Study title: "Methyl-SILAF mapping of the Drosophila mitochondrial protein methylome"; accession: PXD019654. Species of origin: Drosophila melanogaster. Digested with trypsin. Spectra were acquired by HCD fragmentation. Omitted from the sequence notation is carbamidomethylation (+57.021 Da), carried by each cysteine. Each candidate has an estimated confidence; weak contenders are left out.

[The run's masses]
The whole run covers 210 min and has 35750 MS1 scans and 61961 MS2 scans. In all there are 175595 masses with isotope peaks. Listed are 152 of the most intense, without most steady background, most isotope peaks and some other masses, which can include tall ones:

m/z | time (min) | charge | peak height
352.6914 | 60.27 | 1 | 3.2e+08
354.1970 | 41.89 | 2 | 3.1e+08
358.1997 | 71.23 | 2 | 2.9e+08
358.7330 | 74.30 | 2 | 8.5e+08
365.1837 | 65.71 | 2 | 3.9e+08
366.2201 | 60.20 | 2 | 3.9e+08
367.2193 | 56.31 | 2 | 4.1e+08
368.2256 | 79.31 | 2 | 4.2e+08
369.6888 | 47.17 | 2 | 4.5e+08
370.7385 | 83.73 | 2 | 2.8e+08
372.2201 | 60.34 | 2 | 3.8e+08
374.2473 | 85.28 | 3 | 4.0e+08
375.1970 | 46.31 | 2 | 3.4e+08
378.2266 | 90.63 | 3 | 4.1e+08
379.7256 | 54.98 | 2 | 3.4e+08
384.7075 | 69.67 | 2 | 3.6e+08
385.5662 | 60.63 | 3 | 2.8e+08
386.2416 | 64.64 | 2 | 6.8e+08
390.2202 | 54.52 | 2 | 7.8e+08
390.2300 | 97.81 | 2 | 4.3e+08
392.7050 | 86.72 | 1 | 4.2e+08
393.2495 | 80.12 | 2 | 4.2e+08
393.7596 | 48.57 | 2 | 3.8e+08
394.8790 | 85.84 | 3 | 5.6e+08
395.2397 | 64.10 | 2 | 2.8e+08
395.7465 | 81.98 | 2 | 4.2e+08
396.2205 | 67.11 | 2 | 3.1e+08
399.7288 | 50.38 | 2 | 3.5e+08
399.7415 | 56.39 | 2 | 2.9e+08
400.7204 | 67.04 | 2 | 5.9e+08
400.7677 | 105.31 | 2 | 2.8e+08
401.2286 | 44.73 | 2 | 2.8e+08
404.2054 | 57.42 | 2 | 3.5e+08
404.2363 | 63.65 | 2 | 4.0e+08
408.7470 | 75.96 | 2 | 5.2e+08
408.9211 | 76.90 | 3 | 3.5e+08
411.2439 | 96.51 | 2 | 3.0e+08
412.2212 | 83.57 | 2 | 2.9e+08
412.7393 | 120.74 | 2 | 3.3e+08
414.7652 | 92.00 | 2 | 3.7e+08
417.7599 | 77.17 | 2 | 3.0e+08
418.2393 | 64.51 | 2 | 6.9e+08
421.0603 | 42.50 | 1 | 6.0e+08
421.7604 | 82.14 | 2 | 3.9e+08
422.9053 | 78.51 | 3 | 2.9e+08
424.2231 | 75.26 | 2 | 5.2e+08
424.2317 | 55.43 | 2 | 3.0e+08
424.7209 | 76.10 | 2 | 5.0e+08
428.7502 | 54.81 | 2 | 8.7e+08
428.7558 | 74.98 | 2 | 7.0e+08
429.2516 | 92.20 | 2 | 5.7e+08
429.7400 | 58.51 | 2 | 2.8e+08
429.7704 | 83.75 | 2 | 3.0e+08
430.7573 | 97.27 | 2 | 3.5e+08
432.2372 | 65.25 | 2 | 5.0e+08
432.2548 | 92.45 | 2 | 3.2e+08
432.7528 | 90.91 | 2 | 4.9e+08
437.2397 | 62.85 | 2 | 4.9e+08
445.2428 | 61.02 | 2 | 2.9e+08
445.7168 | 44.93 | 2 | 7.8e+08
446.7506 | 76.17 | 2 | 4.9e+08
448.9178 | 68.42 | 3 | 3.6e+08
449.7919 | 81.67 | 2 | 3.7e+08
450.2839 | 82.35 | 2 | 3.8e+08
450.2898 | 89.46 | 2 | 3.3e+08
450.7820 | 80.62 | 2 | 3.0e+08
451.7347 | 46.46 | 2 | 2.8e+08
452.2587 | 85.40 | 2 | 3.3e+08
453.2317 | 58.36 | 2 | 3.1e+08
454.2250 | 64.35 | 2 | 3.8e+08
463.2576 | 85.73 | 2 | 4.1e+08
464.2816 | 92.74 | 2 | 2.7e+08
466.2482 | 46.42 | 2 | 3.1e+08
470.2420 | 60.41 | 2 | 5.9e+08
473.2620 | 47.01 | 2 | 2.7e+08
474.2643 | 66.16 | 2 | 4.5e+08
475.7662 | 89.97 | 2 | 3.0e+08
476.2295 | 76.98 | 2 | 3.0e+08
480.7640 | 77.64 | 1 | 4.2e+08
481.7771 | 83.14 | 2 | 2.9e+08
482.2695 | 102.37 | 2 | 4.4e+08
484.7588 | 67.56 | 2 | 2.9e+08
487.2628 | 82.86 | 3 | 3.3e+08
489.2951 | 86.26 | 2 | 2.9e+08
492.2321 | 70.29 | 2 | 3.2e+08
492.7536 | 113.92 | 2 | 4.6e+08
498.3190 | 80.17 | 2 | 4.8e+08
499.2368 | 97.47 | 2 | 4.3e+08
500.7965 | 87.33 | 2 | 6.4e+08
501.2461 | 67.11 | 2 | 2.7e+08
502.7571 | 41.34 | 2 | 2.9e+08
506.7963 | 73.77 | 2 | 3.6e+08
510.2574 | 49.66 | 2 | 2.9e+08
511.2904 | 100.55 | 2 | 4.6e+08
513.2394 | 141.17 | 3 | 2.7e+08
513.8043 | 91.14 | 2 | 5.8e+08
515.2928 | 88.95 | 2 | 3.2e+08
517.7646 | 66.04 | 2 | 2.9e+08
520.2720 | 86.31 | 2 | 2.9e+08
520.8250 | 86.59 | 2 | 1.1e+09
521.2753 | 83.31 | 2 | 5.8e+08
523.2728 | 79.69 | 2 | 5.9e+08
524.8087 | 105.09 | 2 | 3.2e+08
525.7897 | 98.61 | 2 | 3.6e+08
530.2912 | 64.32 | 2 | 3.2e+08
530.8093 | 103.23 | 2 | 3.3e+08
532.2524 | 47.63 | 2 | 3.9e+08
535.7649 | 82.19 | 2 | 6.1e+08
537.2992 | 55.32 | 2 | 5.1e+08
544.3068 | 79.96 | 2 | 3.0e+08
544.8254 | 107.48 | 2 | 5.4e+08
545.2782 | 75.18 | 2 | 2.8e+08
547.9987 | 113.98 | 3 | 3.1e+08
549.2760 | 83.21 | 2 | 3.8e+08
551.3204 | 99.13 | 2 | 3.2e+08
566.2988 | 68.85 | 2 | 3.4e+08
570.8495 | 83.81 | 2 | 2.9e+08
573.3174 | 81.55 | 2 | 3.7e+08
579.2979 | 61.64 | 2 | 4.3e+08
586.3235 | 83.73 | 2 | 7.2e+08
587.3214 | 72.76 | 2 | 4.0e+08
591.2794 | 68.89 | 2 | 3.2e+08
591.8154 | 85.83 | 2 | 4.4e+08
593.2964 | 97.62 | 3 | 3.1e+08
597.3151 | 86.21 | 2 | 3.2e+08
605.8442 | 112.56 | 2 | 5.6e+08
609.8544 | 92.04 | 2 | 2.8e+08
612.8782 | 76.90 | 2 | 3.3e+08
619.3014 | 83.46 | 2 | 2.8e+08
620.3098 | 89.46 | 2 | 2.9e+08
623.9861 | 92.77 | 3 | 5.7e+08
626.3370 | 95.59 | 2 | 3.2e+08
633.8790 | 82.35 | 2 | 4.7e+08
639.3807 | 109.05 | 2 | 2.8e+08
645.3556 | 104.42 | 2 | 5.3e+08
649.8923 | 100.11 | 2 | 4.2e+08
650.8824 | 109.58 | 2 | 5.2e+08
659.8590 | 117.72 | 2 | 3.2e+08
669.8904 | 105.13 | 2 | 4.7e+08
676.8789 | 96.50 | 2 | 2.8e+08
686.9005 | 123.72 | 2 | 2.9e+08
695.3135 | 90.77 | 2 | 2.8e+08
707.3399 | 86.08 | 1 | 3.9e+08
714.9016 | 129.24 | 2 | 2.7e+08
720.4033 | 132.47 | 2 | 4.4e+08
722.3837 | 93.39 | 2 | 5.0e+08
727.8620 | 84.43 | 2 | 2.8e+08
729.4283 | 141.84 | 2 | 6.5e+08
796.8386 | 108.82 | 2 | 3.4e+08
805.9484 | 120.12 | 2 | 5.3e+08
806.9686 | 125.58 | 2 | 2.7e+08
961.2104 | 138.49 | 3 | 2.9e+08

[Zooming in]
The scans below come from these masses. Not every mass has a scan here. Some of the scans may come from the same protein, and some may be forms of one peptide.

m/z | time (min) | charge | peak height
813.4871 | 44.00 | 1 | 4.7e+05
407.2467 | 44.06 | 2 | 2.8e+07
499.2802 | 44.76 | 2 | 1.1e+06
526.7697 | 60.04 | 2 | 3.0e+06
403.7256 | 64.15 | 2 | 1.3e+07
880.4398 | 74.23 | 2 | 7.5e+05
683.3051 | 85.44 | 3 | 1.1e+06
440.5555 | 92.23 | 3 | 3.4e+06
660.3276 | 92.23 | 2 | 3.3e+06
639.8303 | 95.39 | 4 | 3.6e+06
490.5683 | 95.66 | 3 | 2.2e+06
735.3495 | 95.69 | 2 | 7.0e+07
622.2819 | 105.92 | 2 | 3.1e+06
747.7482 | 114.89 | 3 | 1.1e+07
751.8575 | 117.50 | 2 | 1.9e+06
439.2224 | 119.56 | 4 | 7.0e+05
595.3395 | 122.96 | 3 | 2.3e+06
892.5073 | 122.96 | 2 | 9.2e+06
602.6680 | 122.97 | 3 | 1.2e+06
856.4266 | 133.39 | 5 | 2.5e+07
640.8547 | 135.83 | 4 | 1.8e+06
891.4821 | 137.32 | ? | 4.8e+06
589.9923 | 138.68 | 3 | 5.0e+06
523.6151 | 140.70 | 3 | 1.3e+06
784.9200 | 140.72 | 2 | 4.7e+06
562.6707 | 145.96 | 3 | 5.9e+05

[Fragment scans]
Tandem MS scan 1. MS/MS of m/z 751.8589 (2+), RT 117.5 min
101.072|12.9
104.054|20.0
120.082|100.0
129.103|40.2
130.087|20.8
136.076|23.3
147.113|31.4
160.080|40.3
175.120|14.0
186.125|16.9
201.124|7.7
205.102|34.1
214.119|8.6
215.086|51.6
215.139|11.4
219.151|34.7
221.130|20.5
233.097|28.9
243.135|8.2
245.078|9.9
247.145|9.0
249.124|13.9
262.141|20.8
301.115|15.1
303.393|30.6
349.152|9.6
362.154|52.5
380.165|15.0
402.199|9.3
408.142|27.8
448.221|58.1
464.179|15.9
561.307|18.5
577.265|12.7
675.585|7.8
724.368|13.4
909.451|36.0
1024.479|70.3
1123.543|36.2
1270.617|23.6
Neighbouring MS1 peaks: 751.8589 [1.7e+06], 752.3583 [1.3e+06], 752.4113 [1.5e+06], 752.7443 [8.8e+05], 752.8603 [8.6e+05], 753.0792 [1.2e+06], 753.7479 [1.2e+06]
Annotation: imm(Q) 101.072; imm(M) 104.054; imm(F) 120.082; y1-H2O 129.103; y1-NH3 130.087; imm(Y) 136.076; y1 147.113; a2 205.102; b2-H2O 215.086; internal FV-CO 219.151; internal TF-CO 221.130; b2 233.097; internal FV 247.145; internal TF 249.124; y2 262.141; internal DGQ 301.115; internal GQY 349.152; b3-H2O 362.154; b3 380.165; y3 448.221; internal DGQY 464.179; y4 561.307; y5 724.368; y7 909.451; y8 1024.479; y9 1123.543; y10 1270.617
First choice: MTFVDGQYIWDK
Match probability: 0.99

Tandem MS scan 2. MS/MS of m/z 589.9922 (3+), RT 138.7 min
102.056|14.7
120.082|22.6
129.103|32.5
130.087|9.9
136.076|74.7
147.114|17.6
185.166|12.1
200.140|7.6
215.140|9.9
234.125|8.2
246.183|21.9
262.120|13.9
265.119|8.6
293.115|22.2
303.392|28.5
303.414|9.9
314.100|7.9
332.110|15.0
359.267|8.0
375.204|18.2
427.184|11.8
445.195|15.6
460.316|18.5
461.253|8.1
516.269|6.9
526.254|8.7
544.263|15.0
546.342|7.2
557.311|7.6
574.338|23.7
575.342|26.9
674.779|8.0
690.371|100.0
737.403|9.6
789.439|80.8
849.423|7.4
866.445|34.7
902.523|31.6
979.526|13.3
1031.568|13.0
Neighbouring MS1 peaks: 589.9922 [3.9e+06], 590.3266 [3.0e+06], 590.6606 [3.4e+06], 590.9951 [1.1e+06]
Annotation: imm(E) 102.056; imm(F) 120.082; y1-H2O 129.103; y1-NH3 130.087; imm(Y) 136.076; y1 147.114; b2 200.140; internal TL 215.140; internal NF-CO 234.125; y2 246.183; internal NF 262.120; internal YE-CO 265.119; internal YE 293.115; internal DDT-H2O 314.100; internal DDT 332.110; y3 359.267; internal NFI 375.204; internal DDTL 445.195; y4 460.316; b4 461.253; a5 546.342; b5-NH3 557.311; b5 574.338; y5 575.342; y6 690.371; b6 737.403; y7 789.439; b7-NH3 849.423; b7 866.445; y8 902.523; b8 979.526; y9 1031.568
First choice: AKNFIYELVDDTLVK
Match probability: 0.99

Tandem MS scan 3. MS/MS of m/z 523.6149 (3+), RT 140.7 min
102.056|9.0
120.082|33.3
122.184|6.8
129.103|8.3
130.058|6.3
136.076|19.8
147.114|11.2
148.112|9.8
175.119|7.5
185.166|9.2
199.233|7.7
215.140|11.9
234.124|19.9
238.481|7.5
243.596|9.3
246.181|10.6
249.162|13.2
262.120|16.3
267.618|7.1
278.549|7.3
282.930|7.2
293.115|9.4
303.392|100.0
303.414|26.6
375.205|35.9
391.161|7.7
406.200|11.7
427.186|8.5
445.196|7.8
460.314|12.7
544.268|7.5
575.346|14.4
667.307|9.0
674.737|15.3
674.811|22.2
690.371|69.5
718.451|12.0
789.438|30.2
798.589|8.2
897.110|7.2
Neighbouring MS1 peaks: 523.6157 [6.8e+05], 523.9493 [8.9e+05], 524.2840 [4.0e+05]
Relative to scan 2, this peptide measures about 199.13 Da lighter. Recurring here: that scan's y1, y2, y4, y5, y6 and y7. Shifted by that mass: scan 2's b4 to 262.120 (b2 here), b5 to 375.205 (b3 here), b7 to 667.307 (b5 here).
Annotation: imm(E) 102.056; imm(F) 120.082; y1-H2O 129.103; imm(Y) 136.076; y1 147.114; internal TL 215.140; a2 234.124; y2 246.181; b2 262.120; internal YE 293.115; b3 375.205; internal IYE 406.200; internal DDTL 445.196; y4 460.314; y5 575.346; b5 667.307; y6 690.371; y7 789.438
First choice: NFIYELVDDTLVK
Match probability: 0.99

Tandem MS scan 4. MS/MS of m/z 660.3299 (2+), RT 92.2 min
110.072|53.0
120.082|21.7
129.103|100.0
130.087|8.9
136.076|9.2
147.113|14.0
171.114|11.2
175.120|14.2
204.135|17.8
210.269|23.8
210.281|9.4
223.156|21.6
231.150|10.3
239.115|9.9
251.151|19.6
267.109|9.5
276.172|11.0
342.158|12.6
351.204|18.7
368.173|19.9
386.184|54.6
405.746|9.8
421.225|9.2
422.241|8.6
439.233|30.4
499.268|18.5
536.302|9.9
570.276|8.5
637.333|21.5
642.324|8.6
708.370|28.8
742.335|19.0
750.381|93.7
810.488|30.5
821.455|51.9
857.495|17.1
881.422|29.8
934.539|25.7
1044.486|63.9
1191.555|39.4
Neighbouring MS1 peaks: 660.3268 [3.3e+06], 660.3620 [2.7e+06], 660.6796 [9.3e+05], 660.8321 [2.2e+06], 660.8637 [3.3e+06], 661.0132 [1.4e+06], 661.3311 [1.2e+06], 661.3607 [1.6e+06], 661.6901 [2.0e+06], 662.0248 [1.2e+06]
Annotation: imm(F) 120.082; imm(Y) 136.076; y1 175.120; b2 276.172; b3-H2O 421.225; b3 439.233; b4 570.276; y6 750.381; b7 881.422; b8 1044.486; y9 1191.555
First choice: KFYMPVDYTR
Match probability: 0.99

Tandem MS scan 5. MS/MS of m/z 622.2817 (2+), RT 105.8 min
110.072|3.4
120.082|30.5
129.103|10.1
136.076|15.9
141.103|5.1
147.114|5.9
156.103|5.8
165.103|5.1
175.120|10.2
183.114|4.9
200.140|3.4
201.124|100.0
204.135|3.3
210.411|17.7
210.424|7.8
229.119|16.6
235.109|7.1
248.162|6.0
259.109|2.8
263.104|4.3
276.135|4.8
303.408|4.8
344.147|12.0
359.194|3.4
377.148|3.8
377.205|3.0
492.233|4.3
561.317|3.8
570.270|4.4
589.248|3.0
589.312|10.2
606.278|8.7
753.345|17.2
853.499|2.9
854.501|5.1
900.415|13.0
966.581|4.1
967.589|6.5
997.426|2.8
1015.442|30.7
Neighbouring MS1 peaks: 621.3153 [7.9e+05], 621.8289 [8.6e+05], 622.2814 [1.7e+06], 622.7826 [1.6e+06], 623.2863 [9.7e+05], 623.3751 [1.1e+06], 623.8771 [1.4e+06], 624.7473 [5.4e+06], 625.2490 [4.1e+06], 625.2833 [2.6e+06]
Annotation: imm(F) 120.082; y1-H2O 129.103; y1 147.114; a2 201.124; b2 229.119; internal DF-CO 235.109; y2 248.162; internal DF 263.104; b3 344.147; y3-H2O 359.194; internal FND 377.148; y3 377.205; y4 492.233; y5-NH3 589.248; y5 606.278; y6 753.345; y7 900.415; y8-H2O 997.426; y8 1015.442
First choice: DIDFFNDETK
Match probability: 0.99

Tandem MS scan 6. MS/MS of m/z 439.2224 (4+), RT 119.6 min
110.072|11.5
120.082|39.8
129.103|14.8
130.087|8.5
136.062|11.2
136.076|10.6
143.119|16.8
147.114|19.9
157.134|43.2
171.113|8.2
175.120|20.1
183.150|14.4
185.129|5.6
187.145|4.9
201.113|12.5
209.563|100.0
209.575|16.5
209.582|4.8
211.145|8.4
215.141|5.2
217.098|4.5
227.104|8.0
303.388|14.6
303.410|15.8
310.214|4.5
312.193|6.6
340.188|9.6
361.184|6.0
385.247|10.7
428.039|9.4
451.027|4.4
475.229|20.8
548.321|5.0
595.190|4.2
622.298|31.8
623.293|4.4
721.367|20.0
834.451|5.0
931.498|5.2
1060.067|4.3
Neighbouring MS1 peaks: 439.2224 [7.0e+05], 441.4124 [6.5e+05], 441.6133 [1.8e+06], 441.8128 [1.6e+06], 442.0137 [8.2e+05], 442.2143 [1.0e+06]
Annotation: none
First choice: none found
Part of the spectrum fits: GLITPIVFNADR [z=3] - b2 171.113; y1 175.120; y3 361.184; b4 385.247; y4 475.229; y5 622.298; y6 721.367; y7 834.451; y8 931.498

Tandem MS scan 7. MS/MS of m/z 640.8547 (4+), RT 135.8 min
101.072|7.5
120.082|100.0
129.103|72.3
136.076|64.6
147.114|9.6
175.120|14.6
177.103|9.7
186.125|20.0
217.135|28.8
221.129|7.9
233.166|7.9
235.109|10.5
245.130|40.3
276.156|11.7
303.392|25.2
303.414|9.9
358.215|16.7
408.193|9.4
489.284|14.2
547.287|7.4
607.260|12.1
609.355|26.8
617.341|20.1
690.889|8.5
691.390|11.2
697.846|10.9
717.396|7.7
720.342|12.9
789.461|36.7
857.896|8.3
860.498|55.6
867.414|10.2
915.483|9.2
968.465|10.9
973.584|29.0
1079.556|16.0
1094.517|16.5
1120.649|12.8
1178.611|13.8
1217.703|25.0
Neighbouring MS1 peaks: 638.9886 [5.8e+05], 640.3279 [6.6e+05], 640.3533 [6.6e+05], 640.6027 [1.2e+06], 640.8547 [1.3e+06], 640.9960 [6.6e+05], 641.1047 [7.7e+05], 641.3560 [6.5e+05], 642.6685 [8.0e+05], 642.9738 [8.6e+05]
Annotation: imm(Q) 101.072; imm(F) 120.082; imm(Y) 136.076; y1 175.120; internal PF-CO 217.135; internal SF 235.109; internal PF 245.130; internal PFI 358.215; internal YPF 408.193; b4 489.284; y11(2+) 609.355; b5 617.341; y12(2+) 690.889; y12(2+) iso1 691.390; y7 789.461; y8 860.498; y9 973.584; b9 1079.556; y10 1120.649; y11 1217.703
First choice: KNFVQIDSFVYPFIAGTNTIKR at M+2
Match probability: 0.90

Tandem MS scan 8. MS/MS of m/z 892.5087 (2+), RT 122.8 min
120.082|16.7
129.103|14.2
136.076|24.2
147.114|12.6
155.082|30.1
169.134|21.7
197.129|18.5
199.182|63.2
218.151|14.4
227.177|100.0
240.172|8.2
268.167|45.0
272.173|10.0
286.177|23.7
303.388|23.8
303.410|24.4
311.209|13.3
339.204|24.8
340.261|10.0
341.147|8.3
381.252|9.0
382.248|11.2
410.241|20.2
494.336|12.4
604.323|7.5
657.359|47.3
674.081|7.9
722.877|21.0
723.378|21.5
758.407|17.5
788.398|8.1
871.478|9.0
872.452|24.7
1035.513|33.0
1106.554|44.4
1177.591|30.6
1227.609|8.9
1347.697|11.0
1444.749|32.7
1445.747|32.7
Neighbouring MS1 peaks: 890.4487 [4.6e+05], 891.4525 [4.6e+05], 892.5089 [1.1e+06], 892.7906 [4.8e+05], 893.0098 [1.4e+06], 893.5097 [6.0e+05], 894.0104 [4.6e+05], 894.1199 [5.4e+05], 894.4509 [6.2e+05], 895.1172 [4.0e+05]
Annotation: y1-H2O 129.103; imm(Y) 136.076; y1 147.114; internal PG 155.082; a2 199.182; y2 218.151; b2 227.177; internal LPG 268.167; internal PGLA 339.204; b3 340.261; internal PEN 341.147; internal LLPG 381.252; internal PGLAA 410.241; b5 494.336; y6 657.359; y14(2+) 722.877; y14(2+) iso1 723.378; y7 758.407; y8 872.452; y9 1035.513; y10 1106.554; y11 1177.591; y13 1347.697; y14 1444.749; y14 iso1 1445.747
First choice: LLLPGLAAYNTPENVAK
Match probability: 0.99

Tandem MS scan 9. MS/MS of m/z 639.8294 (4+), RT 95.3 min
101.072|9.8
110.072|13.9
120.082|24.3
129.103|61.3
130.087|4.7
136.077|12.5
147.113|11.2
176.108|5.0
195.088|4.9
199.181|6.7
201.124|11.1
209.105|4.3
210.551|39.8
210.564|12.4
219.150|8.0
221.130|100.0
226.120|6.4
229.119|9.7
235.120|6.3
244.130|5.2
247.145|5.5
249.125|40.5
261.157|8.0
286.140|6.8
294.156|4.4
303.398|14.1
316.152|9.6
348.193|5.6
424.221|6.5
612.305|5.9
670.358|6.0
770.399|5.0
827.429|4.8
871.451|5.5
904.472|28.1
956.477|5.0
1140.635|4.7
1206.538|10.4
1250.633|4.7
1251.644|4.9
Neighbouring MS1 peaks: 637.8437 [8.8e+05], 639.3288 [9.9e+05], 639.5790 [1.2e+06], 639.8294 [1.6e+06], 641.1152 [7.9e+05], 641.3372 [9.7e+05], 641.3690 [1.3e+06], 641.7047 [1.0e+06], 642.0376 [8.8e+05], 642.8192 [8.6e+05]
Annotation: imm(H) 110.072; imm(F) 120.082; y1-H2O 129.103; y1-NH3 130.087; imm(Y) 136.077; y1 147.113; internal VE-CO 201.124; internal FV-CO 219.150; a2 221.130; internal VE 229.119; internal PH 235.120; y2-NH3 244.130; internal FV 247.145; b2 249.125; y2 261.157; internal VEG 286.140; b3 348.193; y3 424.221; y5 670.358; y7 904.472; y10 1250.633; y10 iso1 1251.644
First choice: TFVEGVGDKGDVVSMKPHFVYNK at M+3
Match probability: 0.90

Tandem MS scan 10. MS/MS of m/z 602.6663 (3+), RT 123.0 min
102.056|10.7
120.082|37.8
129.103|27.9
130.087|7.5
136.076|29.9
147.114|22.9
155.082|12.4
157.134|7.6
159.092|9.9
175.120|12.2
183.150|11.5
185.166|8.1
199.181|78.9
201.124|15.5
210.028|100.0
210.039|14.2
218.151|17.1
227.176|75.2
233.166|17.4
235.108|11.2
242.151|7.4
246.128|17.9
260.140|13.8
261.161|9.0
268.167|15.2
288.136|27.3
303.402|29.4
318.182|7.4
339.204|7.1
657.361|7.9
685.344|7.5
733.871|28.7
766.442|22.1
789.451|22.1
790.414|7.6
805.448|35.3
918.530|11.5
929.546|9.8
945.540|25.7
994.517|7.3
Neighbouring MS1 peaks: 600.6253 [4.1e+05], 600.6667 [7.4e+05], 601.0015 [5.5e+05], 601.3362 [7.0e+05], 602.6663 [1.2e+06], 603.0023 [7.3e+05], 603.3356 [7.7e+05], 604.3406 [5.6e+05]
Annotation: y1-H2O 129.103; y1-NH3 130.087; imm(Y) 136.076; y1 147.114; a2 199.181; y2-NH3 201.124; y2 218.151; b2 227.176; internal GLA 242.151; internal LPG 268.167; internal PGLA 339.204; y13(2+) 685.344; y14(2+) 733.871; y15(2+) 790.414
First choice: LLLPGLAAYNTPENVAK and a sodium ion in place of a proton (+21.982 Da), position not fixed by the fragments
Match probability: 0.40

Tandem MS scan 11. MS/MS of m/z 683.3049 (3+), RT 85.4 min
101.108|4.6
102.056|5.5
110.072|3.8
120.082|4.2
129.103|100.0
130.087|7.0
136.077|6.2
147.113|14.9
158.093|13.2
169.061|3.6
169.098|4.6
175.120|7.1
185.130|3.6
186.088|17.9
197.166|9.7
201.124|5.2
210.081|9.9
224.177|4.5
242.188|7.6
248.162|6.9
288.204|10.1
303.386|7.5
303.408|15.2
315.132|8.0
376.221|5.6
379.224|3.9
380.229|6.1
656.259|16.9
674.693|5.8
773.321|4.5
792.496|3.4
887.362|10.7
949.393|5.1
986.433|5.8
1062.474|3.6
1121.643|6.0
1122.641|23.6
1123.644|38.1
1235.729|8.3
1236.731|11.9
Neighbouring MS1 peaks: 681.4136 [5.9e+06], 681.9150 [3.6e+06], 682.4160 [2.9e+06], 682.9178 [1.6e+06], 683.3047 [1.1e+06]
Annotation: imm(K) 101.108; imm(E) 102.056; y1-H2O 129.103; y1-NH3 130.087; imm(Y) 136.077; y1 147.113; a2 158.093; b2-NH3 169.061; b2 186.088; b3 315.132; y6 773.321; y7 887.362; b9 949.393; y8 986.433; b10 1062.474
First choice: NAEVEDTPALVNSSCYEK with a sodium ion in place of a proton (+21.982 Da) (unlocalised)
Match probability: 0.40

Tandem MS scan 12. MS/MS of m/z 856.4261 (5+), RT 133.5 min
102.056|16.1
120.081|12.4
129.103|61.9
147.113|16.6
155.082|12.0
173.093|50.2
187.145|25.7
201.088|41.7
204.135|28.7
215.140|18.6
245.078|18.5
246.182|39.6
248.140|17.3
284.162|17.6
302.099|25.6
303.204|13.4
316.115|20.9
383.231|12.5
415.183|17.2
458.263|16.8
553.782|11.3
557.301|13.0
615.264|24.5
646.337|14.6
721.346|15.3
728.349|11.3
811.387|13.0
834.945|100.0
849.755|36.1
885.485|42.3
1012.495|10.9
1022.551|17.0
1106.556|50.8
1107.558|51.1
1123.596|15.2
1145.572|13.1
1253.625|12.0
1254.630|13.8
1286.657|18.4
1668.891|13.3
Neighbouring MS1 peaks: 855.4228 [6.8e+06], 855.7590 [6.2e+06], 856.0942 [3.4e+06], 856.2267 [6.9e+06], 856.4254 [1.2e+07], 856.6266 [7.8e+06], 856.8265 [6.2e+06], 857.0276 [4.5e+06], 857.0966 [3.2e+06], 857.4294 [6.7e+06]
Annotation: none
First choice: no reliable match

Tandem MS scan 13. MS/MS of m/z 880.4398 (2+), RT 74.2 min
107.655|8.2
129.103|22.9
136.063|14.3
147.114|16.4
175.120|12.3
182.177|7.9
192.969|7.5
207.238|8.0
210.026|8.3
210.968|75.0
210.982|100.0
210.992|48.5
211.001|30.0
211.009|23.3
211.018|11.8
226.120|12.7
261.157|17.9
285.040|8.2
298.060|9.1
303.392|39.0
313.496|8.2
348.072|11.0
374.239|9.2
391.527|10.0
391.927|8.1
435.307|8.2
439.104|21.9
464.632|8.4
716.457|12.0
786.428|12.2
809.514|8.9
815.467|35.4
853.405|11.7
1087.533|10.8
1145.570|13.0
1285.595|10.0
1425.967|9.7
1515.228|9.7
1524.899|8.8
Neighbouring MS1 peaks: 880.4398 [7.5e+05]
Annotation: y1-H2O 129.103; y1 147.114; y2 261.157; y3 374.239; y9 1145.570; b10 1285.595
First choice: KENKDFYCTVTINK
Match probability: 0.90

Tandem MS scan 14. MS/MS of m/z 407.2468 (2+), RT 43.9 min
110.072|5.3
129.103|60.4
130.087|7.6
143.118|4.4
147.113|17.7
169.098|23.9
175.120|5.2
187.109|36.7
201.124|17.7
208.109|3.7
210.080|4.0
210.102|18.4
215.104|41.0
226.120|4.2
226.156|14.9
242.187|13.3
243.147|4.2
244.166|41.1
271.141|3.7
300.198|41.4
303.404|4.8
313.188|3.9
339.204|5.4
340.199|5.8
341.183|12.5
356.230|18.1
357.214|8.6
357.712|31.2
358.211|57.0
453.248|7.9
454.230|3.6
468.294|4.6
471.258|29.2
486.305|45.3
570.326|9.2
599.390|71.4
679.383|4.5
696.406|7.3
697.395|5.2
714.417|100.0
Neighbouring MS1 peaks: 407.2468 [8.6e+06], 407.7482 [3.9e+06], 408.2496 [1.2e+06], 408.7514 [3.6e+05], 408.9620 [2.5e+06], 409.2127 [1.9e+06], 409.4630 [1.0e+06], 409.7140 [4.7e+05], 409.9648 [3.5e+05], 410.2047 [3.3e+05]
Annotation: y1-H2O 129.103; y1-NH3 130.087; y1 147.113; a2 187.109; b2 215.104; y2-H2O 226.156; internal LK 242.187; internal KN 243.147; y2 244.166; y5(2+) 300.198; y3-H2O 340.199; y3-NH3 341.183; internal LKN 356.230; internal DLK 357.214; y6(2+) 357.712; y3 358.211; y4-H2O 468.294; internal DLKN 471.258; y4 486.305; b5 570.326; y5 599.390; y6-H2O 696.406; y6-NH3 697.395; y6 714.417
First choice: VDLKNPK
Match probability: 0.99

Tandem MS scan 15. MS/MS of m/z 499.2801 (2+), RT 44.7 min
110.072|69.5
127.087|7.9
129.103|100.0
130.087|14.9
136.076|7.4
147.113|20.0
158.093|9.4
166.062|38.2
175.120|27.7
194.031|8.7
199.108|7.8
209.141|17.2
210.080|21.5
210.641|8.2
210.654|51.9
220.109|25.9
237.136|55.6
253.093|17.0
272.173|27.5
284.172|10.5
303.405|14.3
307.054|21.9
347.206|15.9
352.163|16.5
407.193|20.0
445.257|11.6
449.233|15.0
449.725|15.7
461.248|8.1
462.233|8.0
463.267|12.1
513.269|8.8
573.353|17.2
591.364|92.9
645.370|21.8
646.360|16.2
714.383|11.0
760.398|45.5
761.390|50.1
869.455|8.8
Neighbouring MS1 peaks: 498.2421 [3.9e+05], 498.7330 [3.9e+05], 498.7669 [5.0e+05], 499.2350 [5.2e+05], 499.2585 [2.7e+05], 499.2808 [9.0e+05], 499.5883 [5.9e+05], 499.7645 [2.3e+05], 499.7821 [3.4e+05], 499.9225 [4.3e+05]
Annotation: imm(H) 110.072; y1-H2O 129.103; y1-NH3 130.087; imm(Y) 136.076; y1 147.113; y2 284.172; b3 407.193; internal PPLH 445.257; y5 591.364; b6 714.383; y7 869.455
First choice: KYDPPLHK
Match probability: 0.99

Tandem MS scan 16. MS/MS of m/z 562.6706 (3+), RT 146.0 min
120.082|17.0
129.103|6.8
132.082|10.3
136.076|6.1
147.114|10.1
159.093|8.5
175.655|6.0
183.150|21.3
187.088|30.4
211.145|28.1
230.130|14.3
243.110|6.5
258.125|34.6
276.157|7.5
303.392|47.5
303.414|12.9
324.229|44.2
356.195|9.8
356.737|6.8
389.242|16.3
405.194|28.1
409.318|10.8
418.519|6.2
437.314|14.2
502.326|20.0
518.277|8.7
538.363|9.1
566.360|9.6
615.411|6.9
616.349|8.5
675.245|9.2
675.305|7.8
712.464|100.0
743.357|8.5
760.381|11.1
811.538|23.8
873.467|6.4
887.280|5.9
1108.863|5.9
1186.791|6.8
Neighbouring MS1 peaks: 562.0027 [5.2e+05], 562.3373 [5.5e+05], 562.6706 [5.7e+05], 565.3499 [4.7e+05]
Annotation: y1-H2O 129.103; y1 147.114; internal PLI 324.229; y6(2+) 356.737; y3 389.242; y4 502.326; internal PLLEI 566.360; y5 615.411; y6 712.464
First choice: VPPLIMEPPPLLEIK
Match probability: 0.90

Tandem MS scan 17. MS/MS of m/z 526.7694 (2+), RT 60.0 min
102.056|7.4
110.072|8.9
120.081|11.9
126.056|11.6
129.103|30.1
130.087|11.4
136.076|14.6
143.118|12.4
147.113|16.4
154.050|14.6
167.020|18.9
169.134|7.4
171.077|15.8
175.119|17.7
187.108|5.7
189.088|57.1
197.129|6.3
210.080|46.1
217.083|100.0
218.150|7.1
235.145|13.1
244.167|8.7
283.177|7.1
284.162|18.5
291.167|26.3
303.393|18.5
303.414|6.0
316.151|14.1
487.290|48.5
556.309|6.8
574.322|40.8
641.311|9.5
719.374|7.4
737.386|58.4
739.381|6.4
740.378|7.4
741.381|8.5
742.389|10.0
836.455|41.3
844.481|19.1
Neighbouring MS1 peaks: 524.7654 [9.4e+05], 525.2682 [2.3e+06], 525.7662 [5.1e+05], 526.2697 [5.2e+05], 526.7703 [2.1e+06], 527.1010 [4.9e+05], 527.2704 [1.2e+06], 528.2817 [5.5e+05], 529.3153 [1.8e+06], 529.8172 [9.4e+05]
Annotation: imm(E) 102.056; y1-H2O 129.103; y1-NH3 130.087; imm(Y) 136.076; y1 147.113; internal PV-CO 169.134; y2-NH3 187.108; a2 189.088; internal PV 197.129; b2 217.083; y5-H2O(2+) 235.145; internal SPV 284.162; y3 291.167; b3 316.151; y5 487.290; y6-H2O 556.309; y6 574.322; y7-H2O 719.374; y7 737.386; y8 836.455
First choice: SEVYSPVSGK
Match probability: 0.99

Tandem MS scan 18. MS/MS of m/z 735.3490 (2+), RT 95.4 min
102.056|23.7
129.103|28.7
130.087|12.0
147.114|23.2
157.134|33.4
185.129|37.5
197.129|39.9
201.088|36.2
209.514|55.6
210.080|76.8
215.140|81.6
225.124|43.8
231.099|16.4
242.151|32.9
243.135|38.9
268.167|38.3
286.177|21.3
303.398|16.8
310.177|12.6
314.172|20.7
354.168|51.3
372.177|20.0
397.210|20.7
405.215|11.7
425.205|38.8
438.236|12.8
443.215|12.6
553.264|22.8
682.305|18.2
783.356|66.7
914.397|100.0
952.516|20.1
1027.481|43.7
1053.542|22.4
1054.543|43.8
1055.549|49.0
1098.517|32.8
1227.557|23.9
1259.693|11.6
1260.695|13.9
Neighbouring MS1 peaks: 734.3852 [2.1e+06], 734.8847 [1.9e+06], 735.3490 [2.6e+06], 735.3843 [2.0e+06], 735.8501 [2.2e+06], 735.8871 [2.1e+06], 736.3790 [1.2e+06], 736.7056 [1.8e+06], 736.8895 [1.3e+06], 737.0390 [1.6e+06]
Annotation: a1 102.056; y1-H2O 129.103; y1-NH3 130.087; y1 147.114; internal AL-CO 157.134; internal AL 185.129; internal EA 201.088; a2 215.140; b2-H2O 225.124; internal TE 231.099; b2 243.135; y2 310.177; internal LEA 314.172; b3-H2O 354.168; b3 372.177; b4-H2O 425.205; y3 438.236; b4 443.215; y4 553.264; y5 682.305; y6 783.356; y7 914.397; y8 1027.481; y9 1098.517; y10 1227.557
First choice: ELEALMTEDQYK
Match probability: 0.99

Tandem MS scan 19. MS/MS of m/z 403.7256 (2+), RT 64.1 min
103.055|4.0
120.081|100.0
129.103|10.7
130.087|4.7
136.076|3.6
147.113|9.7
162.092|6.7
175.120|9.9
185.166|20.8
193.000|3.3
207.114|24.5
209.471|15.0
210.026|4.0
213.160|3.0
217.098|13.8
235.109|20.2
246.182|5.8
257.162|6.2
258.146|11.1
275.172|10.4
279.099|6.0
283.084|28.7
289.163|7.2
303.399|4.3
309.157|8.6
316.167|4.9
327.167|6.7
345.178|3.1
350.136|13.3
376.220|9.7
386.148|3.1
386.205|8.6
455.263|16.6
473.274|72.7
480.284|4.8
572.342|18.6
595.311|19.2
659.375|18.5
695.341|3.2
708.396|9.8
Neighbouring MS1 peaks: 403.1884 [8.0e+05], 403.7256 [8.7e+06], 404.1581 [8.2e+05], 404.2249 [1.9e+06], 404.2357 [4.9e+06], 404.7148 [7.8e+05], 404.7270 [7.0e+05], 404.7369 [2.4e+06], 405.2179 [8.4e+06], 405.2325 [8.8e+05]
Annotation: imm(F) 120.081; y1-H2O 129.103; y1-NH3 130.087; y1 147.113; a2 207.114; b2-H2O 217.098; b2 235.109; y2-H2O 257.162; y2-NH3 258.146; y2 275.172; internal PTQ-H2O 309.157; b3-H2O 316.167; internal PTQ 327.167; y3 376.220; y4-H2O 455.263; y4 473.274; y5 572.342; y6 659.375
First choice: FSVPTQK
Match probability: 0.99

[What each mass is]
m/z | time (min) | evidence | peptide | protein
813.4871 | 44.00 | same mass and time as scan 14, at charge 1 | VDLKNPK | ppl
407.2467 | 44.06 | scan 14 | VDLKNPK | ppl
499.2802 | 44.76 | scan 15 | KYDPPLHK | mRpL9
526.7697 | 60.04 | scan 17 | SEVYSPVSGK | ppl
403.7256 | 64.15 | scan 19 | FSVPTQK | Lsp1gamma
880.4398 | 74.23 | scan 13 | KENKDFYCTVTINK | mRpL9
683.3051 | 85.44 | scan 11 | NAEVEDTPALVNSSCYEK plus a sodium ion in place of a proton (+21.982 Da), site not determined (only a guess) | ppl, if the peptide is right
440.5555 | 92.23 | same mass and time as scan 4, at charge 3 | KFYMPVDYTR | Lsp1gamma (or a close relative)
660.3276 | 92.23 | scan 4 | KFYMPVDYTR | Lsp1gamma (or a close relative)
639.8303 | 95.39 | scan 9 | TFVEGVGDKGDVVSMKPHFVYNK at M+3 | mRpL9
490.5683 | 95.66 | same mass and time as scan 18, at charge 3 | ELEALMTEDQYK | ppl
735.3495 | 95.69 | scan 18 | ELEALMTEDQYK | ppl
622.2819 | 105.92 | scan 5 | DIDFFNDETK | Lsp1gamma
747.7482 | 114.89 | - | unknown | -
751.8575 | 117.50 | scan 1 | MTFVDGQYIWDK | Lsp1gamma
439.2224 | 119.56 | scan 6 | unknown | -
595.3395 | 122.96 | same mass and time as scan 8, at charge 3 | LLLPGLAAYNTPENVAK | mRpL9
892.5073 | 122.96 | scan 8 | LLLPGLAAYNTPENVAK | mRpL9
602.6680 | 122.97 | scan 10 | LLLPGLAAYNTPENVAK + a sodium ion in place of a proton (+21.982 Da) (site open) (only a guess) | mRpL9, if the peptide is right
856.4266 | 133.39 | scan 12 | unknown | -
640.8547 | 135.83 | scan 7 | KNFVQIDSFVYPFIAGTNTIKR at M+2 | Lsp1gamma
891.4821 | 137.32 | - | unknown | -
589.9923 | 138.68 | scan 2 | AKNFIYELVDDTLVK | mRpL9
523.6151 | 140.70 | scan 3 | NFIYELVDDTLVK | mRpL9
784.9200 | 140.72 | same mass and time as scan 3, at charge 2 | NFIYELVDDTLVK | mRpL9
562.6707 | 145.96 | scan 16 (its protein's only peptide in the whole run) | VPPLIMEPPPLLEIK | Small ribosomal subunit protein eS21 (A2VEP1) (rests on one peptide)

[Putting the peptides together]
- Scans 1, 4, 5, 7 and 19: 5 peptides of Larval serum protein 1 gamma chain (Lsp1gamma, P11997). These scans cover residues 17-23, 261-280, 539-550 and 602-623 of its 772 residues. 1 of the peptides could also come from a close relative.
- Scans 2, 3, 8, 9, 13 and 15: 6 peptides of Large ribosomal subunit protein bL9m (mRpL9, Q9VF89). These scans cover residues 32-39, 49-63, 74-113 and 190-203 of its 248 residues. Scan 10 may belong here too.
- Scans 14, 17 and 18: 3 peptides of Glycine cleavage system H protein, mitochondrial (ppl, Q9U616). These scans cover residues 101-110 and 138-156 of its 165 residues. Scan 11 may belong here too.